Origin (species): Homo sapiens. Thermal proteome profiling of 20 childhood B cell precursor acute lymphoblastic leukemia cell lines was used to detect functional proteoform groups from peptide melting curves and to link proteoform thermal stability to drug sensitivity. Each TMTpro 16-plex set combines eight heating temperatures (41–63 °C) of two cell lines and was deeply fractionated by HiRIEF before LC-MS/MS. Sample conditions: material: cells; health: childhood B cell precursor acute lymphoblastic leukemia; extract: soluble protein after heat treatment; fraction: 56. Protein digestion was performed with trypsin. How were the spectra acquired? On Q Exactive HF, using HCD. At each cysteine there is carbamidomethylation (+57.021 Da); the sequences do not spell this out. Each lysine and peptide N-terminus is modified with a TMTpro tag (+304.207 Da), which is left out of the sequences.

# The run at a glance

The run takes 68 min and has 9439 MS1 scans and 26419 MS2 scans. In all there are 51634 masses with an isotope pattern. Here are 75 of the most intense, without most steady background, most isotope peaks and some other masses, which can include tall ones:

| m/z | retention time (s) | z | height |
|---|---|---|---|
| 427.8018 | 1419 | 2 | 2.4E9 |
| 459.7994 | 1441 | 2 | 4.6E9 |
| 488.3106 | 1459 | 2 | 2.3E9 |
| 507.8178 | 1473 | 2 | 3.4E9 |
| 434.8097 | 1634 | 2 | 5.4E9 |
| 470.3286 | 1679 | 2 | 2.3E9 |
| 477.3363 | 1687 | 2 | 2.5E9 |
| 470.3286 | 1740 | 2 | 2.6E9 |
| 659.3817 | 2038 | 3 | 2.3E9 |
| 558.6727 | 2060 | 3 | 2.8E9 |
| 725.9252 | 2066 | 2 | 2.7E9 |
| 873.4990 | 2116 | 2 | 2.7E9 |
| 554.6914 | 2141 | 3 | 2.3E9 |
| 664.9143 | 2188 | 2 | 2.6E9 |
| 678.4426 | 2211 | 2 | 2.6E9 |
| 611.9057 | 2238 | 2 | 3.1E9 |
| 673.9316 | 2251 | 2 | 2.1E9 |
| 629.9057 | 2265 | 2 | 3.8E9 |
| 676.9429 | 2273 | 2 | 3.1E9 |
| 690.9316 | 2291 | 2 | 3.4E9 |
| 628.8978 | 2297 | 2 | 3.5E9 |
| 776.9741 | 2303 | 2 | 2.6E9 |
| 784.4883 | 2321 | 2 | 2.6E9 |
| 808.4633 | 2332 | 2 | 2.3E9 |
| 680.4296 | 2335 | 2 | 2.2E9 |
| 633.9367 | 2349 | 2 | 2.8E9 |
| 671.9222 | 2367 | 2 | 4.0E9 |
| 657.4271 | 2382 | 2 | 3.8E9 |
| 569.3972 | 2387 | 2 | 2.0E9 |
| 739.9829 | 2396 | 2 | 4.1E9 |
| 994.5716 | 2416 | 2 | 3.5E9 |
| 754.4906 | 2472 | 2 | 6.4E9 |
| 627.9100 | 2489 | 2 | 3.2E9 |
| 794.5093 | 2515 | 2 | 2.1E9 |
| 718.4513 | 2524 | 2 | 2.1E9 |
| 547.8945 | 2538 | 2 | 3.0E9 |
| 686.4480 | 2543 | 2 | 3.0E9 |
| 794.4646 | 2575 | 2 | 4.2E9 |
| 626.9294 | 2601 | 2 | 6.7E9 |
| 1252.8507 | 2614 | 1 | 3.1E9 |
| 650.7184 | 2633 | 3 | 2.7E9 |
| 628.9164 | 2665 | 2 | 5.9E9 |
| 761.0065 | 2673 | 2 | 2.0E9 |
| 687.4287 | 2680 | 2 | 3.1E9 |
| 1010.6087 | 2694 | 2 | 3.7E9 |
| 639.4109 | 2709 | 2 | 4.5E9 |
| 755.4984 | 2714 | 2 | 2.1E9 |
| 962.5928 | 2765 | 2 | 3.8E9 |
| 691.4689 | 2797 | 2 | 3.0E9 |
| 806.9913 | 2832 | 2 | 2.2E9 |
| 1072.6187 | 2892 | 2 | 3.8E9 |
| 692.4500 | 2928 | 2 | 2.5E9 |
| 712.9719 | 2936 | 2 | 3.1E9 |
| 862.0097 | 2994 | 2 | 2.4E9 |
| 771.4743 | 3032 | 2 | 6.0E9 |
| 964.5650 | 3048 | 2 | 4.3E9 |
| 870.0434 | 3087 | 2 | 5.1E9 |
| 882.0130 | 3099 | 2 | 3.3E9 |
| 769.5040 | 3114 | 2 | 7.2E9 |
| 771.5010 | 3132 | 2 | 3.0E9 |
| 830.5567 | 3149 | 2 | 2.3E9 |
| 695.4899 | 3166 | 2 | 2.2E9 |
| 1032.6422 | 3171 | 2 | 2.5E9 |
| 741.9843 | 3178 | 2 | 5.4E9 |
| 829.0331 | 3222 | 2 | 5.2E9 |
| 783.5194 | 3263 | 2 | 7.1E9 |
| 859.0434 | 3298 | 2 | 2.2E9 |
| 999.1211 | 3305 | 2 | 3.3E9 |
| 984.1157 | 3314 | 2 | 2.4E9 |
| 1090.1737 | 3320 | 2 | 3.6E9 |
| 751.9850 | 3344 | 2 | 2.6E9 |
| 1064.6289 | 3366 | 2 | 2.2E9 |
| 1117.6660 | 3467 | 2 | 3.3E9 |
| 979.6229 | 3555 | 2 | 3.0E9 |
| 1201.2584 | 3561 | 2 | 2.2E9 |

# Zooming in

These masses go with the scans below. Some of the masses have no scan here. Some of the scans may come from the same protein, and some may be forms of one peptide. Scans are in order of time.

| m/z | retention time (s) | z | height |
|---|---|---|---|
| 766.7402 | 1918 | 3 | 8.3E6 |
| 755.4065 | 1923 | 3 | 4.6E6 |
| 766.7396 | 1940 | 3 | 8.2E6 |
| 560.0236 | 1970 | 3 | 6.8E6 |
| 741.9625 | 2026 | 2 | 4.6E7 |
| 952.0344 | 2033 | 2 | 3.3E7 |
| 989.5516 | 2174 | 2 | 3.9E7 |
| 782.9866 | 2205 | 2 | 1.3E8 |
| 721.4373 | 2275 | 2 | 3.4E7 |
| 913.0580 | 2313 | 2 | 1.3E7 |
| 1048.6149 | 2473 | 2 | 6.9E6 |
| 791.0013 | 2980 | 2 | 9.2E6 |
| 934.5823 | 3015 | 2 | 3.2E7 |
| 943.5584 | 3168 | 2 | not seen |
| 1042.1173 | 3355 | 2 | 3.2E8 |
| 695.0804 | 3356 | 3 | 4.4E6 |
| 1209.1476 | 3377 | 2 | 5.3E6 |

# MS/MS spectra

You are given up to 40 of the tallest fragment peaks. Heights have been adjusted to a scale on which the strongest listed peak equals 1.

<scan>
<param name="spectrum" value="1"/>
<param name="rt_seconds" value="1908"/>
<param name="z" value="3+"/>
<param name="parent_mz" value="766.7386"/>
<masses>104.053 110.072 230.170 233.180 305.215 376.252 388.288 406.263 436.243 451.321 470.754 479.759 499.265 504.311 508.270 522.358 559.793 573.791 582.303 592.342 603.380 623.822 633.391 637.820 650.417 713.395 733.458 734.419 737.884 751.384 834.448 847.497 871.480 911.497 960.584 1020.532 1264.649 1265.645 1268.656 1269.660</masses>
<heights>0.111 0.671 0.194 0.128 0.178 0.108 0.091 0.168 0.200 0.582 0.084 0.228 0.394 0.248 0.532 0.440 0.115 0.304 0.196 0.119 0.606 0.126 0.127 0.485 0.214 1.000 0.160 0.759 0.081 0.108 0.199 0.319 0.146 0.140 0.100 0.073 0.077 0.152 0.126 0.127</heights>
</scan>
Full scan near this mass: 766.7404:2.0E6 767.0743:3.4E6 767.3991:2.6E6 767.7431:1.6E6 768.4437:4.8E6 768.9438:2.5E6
Suggested sequence: AGAVMHSGMQINM[+15.9949]QAK
Certainty: almost certain
Marked peaks: 104.053 immonium M, 110.072 immonium H, 305.215 tag ion, 376.252 b1, 436.243 b6 2+, 451.321 y1, 470.754 b7-H2O 2+, 479.759 b7 2+, 499.265 b8-H2O 2+, 504.311 b3, 508.270 b8 2+, 522.358 y2, 573.791 b9 2+, 603.380 b4, 633.391 y3-NH3, 637.820 b10 2+, 650.417 y3, 733.458 y4-CH4SO, 734.419 b5, 751.384 b12 2+, 847.497 y5-CH4SO, 871.480 b6, 911.497 y5, 960.584 y6-CH4SO

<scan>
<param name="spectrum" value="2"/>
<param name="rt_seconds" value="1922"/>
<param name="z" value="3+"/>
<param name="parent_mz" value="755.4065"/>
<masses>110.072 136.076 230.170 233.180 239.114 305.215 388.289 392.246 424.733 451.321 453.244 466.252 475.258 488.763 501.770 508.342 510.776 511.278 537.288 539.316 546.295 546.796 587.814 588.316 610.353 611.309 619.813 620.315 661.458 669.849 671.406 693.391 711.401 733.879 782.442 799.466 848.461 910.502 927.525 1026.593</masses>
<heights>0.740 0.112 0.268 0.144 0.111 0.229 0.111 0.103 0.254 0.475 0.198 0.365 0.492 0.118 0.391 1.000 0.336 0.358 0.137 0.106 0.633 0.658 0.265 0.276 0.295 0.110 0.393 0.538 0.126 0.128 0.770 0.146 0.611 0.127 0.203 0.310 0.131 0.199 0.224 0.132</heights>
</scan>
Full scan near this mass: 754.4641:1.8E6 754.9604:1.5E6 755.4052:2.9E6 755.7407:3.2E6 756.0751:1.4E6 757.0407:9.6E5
Suggested sequence: SFATHTAAM[+15.9949]VQQYGK
Certainty: almost certain
Marked peaks: 110.072 immonium H, 136.076 immonium Y, 239.114 int. TH, 305.215 tag ion, 392.246 b1, 424.733 b5 2+, 451.321 y1, 466.252 b6-H2O 2+, 475.258 b6 2+, 501.770 b7-H2O 2+, 508.342 y2, 510.776 b7 2+, 511.278 b7 2+ iso1, 537.288 b8-H2O 2+, 539.316 b2, 546.295 b8 2+, 546.796 b8 2+ iso1, 610.353 b3, 619.813 b9 2+, 620.315 b9 2+ iso1, 671.406 y3, 693.391 b4-H2O, 711.401 b4, 782.442 y4-NH3, 799.466 y4, 848.461 b5, 910.502 y5-NH3, 927.525 y5, 1026.593 y6

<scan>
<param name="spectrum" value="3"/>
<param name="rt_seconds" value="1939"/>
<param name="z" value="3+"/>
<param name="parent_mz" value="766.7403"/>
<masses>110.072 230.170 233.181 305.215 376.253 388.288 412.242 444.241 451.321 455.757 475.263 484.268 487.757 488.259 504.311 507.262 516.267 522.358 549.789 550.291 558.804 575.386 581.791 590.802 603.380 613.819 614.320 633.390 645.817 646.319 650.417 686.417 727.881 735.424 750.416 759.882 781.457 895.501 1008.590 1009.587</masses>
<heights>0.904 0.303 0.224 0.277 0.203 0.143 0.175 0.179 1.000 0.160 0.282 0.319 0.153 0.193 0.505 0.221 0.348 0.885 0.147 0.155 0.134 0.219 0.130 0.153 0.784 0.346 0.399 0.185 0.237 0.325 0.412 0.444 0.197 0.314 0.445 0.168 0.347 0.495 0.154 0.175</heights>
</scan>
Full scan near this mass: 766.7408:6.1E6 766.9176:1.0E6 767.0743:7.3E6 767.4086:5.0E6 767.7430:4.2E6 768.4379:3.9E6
Same precursor as scan 1. A modification may sit on another residue here, which would move the fragments between the two sites. Recurring here: that scan's b1, b3, b4, y1, y2 and y3.
Suggested sequence: AGAVM[+15.9949]HSGMQINMQAK
Certainty: almost certain
Marked peaks: 110.072 immonium H, 305.215 tag ion, 376.253 b1, 444.241 b6 2+, 451.321 y1, 487.757 b7 2+, 504.311 b3, 507.262 b8-H2O 2+, 516.267 b8 2+, 522.358 y2, 575.386 a4, 581.791 b9 2+, 603.380 b4, 633.390 y3-NH3, 645.817 b10 2+, 646.319 b10 2+ iso1, 650.417 y3, 686.417 b5-CH4SO, 750.416 b5, 781.457 y4, 895.501 y5, 1008.590 y6, 1009.587 y6 iso1

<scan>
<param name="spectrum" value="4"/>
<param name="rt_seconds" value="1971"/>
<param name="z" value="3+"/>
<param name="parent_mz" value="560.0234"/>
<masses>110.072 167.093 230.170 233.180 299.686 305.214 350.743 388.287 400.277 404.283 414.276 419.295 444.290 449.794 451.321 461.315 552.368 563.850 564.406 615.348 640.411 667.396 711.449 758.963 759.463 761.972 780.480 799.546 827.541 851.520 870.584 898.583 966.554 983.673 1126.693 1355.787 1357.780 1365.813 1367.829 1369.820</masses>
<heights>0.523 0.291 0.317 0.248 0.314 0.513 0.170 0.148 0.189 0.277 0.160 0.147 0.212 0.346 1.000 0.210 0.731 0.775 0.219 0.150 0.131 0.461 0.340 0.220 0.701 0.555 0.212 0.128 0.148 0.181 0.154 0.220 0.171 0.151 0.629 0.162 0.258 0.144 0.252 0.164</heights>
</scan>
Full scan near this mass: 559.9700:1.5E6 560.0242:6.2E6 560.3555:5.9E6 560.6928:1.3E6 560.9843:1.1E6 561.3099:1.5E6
Suggested sequence: none found

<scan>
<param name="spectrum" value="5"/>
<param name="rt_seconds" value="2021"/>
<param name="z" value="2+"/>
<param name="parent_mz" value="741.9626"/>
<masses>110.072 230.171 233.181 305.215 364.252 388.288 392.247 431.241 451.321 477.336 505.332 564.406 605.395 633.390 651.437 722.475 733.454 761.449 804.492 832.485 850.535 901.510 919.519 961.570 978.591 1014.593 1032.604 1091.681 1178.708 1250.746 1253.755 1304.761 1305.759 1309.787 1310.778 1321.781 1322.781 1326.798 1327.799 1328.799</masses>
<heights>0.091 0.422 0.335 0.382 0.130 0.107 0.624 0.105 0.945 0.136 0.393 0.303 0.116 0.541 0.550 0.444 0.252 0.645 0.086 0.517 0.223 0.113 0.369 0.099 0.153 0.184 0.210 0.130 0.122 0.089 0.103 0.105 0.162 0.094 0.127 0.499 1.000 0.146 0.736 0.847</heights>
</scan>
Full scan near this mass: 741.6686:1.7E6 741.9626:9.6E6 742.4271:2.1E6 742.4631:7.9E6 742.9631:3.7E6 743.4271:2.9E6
Suggested sequence: SLQQASLK
Certainty: almost certain
Marked peaks: 305.215 tag ion, 364.252 a1, 392.247 b1, 451.321 y1, 477.336 a2, 505.332 b2, 564.406 y2, 605.395 a3, 633.390 b3, 651.437 y3, 722.475 y4, 733.454 prec-NH3 2+, 761.449 b4, 804.492 a5, 832.485 b5, 850.535 y5, 901.510 b6-H2O, 919.519 b6, 961.570 y6-NH3, 978.591 y6, 1014.593 b7-H2O, 1032.604 b7, 1091.681 y7

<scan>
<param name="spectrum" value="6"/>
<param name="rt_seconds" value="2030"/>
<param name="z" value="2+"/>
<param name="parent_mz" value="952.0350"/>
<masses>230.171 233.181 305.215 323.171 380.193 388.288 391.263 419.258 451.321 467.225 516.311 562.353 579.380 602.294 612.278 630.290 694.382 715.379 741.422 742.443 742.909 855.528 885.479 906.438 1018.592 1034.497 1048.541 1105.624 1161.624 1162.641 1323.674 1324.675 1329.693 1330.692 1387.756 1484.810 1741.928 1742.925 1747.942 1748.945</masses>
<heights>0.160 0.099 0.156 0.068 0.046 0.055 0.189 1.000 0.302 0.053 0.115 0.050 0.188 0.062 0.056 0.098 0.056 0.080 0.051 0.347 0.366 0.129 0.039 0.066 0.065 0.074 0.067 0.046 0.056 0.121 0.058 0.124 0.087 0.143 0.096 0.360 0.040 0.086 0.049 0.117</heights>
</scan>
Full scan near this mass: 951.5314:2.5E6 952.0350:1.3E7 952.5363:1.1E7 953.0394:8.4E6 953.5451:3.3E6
Suggested sequence: NPPQGSYIYQK
Certainty: almost certain
Marked peaks: 305.215 tag ion, 323.171 int. PPQ, 380.193 int. PPQG, 391.263 a1, 419.258 b1, 451.321 y1, 467.225 int. PPQGS, 516.311 b2, 562.353 y2-NH3, 579.380 y2, 630.290 int. PPQGSY, 694.382 y9 2+, 741.422 b4, 742.443 y3, 742.909 y10 2+, 855.528 y4, 885.479 b6, 1018.592 y5, 1048.541 b7, 1105.624 y6, 1161.624 b8, 1162.641 y7, 1387.756 y9, 1484.810 y10

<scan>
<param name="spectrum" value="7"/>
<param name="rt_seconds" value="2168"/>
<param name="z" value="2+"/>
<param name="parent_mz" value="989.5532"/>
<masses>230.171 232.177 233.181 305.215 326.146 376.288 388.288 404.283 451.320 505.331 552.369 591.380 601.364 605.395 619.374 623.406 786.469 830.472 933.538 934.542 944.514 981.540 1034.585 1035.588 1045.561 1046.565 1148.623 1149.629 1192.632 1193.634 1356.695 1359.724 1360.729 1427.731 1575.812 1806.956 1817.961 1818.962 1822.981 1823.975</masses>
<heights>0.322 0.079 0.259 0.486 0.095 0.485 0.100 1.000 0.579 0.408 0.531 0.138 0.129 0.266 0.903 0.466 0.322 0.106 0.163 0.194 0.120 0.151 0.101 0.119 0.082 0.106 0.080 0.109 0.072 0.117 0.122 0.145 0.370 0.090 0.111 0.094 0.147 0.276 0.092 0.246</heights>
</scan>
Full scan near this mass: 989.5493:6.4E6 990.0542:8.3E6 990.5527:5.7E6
Suggested sequence: VTNPNNTFYATK
Certainty: almost certain
Marked peaks: 305.215 tag ion, 326.146 int. NPN, 376.288 a1, 404.283 b1, 451.320 y1, 505.331 b2, 552.369 y2, 591.380 a3, 601.364 b3-H2O, 605.395 y3-H2O, 619.374 b3, 623.406 y3, 786.469 y4, 830.472 b5, 933.538 y5, 944.514 b6, 1034.585 y6, 1035.588 y6 iso1, 1045.561 b7, 1046.565 b7 iso1, 1148.623 y7, 1149.629 y7 iso1, 1192.632 b8, 1359.724 y9

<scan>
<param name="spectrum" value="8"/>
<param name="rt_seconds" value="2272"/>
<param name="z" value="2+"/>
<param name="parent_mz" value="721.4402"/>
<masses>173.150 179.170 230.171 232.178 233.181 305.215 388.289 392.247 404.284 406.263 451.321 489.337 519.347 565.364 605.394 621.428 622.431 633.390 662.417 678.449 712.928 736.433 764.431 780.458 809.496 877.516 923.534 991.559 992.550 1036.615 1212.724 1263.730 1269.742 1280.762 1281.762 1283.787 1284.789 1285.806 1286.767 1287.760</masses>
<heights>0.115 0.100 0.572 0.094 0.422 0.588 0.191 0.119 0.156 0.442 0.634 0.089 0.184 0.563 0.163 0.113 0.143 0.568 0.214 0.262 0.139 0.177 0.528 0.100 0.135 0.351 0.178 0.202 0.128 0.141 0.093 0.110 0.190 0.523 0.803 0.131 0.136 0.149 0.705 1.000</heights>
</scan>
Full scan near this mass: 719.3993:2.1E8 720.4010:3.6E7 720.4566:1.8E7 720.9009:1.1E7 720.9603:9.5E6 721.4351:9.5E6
Suggested sequence: FNITPNK
Certainty: about even
Runners-up: TISRDNK, less likely
Another sequence also explains some of the peaks.
Marked peaks (first sequence): 305.215 tag ion, 451.321 y1, 565.364 y2, 662.417 y3, 712.928 prec-NH3 2+, 780.458 b4, 877.516 b5, 991.559 b6

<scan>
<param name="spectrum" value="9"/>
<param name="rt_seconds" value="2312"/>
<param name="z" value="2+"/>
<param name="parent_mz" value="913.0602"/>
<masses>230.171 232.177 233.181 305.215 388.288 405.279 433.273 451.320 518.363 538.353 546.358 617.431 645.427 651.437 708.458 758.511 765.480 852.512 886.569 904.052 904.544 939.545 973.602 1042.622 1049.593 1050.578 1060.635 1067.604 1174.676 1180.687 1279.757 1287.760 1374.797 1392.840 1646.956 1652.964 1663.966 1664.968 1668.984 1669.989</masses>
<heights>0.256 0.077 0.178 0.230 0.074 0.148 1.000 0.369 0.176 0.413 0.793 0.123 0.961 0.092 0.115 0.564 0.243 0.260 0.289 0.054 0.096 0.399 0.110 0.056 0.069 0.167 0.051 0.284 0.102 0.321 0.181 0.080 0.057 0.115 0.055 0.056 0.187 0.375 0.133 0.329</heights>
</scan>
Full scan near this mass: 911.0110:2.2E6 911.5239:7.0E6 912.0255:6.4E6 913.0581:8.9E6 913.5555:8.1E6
Suggested sequence: QIVIQSSGGLSK
Certainty: almost certain
Marked peaks: 305.215 tag ion, 405.279 a1, 433.273 b1, 451.320 y1, 518.363 a2, 538.353 y2, 546.358 b2, 617.431 a3, 645.427 b3, 651.437 y3, 708.458 y4, 758.511 b4, 765.480 y5, 852.512 y6, 886.569 b5, 904.052 prec-H2O 2+, 904.544 prec-NH3 2+, 939.545 y7, 973.602 b6, 1042.622 b7-H2O, 1049.593 y8-H2O, 1050.578 y8-NH3, 1060.635 b7, 1067.604 y8, 1174.676 b9, 1180.687 y9, 1279.757 y10, 1287.760 b10, 1374.797 b11, 1392.840 y11

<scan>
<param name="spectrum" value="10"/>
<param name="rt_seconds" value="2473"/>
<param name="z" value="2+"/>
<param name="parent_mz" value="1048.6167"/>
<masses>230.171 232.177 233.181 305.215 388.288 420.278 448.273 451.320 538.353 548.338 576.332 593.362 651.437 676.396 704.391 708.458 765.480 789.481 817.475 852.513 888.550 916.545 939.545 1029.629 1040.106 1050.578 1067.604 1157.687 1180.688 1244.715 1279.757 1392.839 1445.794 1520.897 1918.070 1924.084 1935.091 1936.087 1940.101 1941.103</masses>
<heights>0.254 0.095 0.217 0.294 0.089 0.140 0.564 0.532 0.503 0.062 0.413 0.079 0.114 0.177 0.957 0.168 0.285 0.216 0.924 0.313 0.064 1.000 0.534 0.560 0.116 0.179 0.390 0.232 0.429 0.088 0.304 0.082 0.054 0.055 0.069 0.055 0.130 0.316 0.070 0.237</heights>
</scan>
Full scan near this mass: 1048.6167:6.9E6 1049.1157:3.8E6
Against scan 9, this peptide measures about 271.11 Da heavier. Recurring here: scan 9's y4, y5, y6, y7, y8, y9, y10 and y11. Moved by the same mass: scan 9's b1 to 704.391 (b3 here), b2 to 817.475 (b4 here), b3 to 916.545 (b5 here), b4 to 1029.629 (b6 here), b5 to 1157.687 (b7 here).
Suggested sequence: E[+14.0157]QQIVIQSSGGLSK
Certainty: highly likely
Marked peaks: 305.215 tag ion, 420.278 a1, 448.273 b1, 451.320 y1, 538.353 y2, 548.338 a2, 576.332 b2, 651.437 y3, 676.396 a3, 704.391 b3, 708.458 y4, 765.480 y5, 789.481 a4, 817.475 b4, 852.513 y6, 888.550 a5, 916.545 b5, 939.545 y7, 1029.629 b6, 1040.106 prec-NH3 2+, 1050.578 y8-NH3, 1067.604 y8, 1157.687 b7, 1180.688 y9, 1244.715 b8, 1279.757 y10, 1392.839 y11, 1445.794 b11, 1520.897 y12

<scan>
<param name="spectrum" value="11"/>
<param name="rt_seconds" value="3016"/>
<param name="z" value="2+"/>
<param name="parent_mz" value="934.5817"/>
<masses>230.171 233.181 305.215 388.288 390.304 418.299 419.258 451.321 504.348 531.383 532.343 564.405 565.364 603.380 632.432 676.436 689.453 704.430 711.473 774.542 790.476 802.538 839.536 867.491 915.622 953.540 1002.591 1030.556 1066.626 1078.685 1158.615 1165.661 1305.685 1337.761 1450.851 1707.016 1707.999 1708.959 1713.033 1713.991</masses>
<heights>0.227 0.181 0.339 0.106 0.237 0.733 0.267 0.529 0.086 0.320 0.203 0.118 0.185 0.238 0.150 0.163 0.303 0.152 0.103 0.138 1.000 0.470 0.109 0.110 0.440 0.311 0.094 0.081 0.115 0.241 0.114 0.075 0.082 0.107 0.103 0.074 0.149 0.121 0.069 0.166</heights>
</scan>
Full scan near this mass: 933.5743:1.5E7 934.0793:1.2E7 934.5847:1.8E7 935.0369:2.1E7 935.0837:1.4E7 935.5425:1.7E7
Suggested sequence: LITGIIYPQNK
Certainty: almost certain
Marked peaks: 305.215 tag ion, 390.304 a1, 418.299 b1, 451.321 y1, 531.383 b2, 565.364 y2, 632.432 b3, 689.453 b4, 774.542 a5, 790.476 y4, 802.538 b5, 915.622 b6, 953.540 y5, 1066.626 y6, 1078.685 b7, 1450.851 y10

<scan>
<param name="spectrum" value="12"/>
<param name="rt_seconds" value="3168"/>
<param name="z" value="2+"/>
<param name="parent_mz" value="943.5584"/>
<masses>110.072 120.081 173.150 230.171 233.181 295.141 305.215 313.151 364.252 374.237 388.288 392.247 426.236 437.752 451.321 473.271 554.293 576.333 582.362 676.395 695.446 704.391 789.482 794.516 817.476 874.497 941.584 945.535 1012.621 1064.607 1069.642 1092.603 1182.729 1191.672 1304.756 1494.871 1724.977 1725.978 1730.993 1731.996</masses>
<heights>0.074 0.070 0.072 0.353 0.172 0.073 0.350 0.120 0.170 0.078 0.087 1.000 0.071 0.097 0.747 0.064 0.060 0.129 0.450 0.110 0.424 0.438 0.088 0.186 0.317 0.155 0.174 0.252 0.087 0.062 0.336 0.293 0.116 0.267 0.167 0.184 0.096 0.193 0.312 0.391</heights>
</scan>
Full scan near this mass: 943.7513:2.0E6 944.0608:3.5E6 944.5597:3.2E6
Suggested sequence: SPSQIGAFVLMK
Certainty: almost certain
Marked peaks: 120.081 immonium F, 295.141 int. PSQ-H2O, 305.215 tag ion, 313.151 int. PSQ, 364.252 a1, 392.247 b1, 426.236 int. PSQI, 451.321 y1, 554.293 int. PSQIGA, 576.333 b3, 582.362 y2, 676.395 a4, 695.446 y3, 704.391 b4, 789.482 a5, 794.516 y4, 817.476 b5, 874.497 b6, 941.584 y5, 945.535 b7, 1012.621 y6, 1064.607 a8, 1069.642 y7, 1092.603 b8, 1182.729 y8, 1191.672 b9, 1304.756 b10, 1494.871 y11

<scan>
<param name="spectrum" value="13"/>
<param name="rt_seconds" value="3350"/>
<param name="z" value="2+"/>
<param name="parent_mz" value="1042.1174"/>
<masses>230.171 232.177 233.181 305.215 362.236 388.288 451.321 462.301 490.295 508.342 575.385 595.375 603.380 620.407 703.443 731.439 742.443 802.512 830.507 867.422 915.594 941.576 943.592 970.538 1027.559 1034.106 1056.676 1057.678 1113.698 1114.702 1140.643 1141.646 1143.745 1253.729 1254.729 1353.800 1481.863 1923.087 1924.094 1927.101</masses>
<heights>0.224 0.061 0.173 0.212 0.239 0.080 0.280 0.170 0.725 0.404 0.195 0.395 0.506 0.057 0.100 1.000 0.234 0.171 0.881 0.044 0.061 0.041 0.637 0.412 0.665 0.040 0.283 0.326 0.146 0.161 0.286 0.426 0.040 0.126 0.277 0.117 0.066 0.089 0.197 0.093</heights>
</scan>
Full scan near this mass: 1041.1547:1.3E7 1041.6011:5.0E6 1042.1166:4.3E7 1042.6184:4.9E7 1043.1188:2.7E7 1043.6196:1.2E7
Suggested sequence: GQIQVILGPMFSGK
Certainty: almost certain
Marked peaks: 305.215 tag ion, 362.236 b1, 451.321 y1, 462.301 a2, 490.295 b2, 508.342 y2, 575.385 a3, 595.375 y3, 603.380 b3, 703.443 a4, 731.439 b4, 742.443 y4, 802.512 a5, 830.507 b5, 915.594 a6, 943.592 b6, 970.538 y6, 1027.559 y7, 1056.676 b7, 1057.678 b7 iso1, 1113.698 b8, 1114.702 b8 iso1, 1140.643 y8, 1253.729 y9

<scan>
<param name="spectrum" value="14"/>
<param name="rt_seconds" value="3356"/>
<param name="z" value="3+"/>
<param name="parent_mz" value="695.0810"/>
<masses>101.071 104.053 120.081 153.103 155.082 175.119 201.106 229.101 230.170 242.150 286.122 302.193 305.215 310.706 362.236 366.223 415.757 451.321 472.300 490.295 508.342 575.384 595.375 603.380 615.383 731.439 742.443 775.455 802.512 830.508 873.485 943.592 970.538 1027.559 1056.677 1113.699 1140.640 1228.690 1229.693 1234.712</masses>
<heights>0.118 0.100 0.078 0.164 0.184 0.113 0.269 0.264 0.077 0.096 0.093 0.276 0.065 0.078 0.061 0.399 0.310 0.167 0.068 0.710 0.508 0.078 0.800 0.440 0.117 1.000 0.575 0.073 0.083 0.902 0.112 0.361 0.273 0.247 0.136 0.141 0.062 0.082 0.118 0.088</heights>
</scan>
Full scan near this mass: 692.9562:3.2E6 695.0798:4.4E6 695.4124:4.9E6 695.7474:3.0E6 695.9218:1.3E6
The same neutral mass as scan 13, in a different charge state and at about the same time. Shared peaks include that scan's b8, y1, y2, y3, y4, y6, y7 and y8.
Suggested sequence: GQIQVILGPMFSGK
Certainty: almost certain
Marked peaks: 101.071 immonium Q, 104.053 immonium M, 120.081 immonium F, 155.082 int. GP, 201.106 int. PM-CO, 229.101 int. PM, 242.150 int. QI, 286.122 int. GPM, 305.215 tag ion, 362.236 b1, 451.321 y1, 490.295 b2, 508.342 y2, 575.384 a3, 595.375 y3, 603.380 b3, 731.439 b4, 742.443 y4, 802.512 a5, 830.508 b5, 873.485 y5, 943.592 b6, 970.538 y6, 1027.559 y7, 1056.677 b7, 1113.699 b8, 1140.640 y8

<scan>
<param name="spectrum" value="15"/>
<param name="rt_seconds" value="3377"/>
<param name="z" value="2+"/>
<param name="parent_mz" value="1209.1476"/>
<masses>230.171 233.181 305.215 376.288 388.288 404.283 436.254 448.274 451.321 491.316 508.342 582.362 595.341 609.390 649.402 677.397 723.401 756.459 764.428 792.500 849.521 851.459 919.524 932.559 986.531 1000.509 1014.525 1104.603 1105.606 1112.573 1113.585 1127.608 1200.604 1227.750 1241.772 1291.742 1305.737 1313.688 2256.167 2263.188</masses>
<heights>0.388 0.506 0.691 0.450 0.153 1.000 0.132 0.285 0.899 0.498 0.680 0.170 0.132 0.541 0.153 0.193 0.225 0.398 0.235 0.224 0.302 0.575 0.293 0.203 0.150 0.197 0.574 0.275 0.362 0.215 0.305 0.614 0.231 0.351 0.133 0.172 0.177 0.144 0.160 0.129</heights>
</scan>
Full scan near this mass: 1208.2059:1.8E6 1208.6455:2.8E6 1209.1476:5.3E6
Suggested sequence: VSWSSFNSLGQYFTGK with an M+1 precursor
Certainty: almost certain
Marked peaks: 305.215 tag ion, 376.288 a1, 404.283 b1, 451.321 y1, 491.316 b2, 508.342 y2, 609.390 y3, 649.402 a3, 677.397 b3, 756.459 y4, 764.428 b4, 851.459 b5, 919.524 y5, 1104.603 y7, 1105.606 y7 iso1, 1112.573 b7, 1113.585 b7 iso1

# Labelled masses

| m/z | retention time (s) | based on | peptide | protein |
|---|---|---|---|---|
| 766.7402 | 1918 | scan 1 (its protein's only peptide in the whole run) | AGAVMHSGMQINM[+15.9949]QAK | MAP3K20 (rests on one peptide) |
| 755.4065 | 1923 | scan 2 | SFATHTAAM[+15.9949]VQQYGK | NCOA7 |
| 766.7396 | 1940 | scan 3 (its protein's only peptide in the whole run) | AGAVM[+15.9949]HSGMQINMQAK | MAP3K20 (rests on one peptide) |
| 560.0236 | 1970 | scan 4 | no label | - |
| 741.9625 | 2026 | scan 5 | SLQQASLK | HSPA9 |
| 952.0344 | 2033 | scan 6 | NPPQGSYIYQK | ARAP1 |
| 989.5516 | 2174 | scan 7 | VTNPNNTFYATK | HSPA9 |
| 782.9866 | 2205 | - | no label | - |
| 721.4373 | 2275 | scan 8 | FNITPNK (uncertain) | NCOA7, if the peptide is right |
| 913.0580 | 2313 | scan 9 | QIVIQSSGGLSK | HSPA9 |
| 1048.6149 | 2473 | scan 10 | E[+14.0157]QQIVIQSSGGLSK | HSPA9 |
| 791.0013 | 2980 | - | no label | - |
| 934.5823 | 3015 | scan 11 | LITGIIYPQNK | CAPN7 |
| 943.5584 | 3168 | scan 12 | SPSQIGAFVLMK | HSPA9 |
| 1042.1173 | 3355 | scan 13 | GQIQVILGPMFSGK | TK1 |
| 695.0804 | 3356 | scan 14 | GQIQVILGPMFSGK | TK1 |
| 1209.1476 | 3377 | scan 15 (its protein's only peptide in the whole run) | VSWSSFNSLGQYFTGK with an M+1 precursor | BRIP1 (rests on one peptide) |

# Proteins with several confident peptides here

- Scans 5, 7, 9, 10 and 12: 5 peptides of Stress-70 protein, mitochondrial (HSPA9, P38646). These scans cover residues 110-121, 162-173, 542-555 and 639-646 of its 679 residues.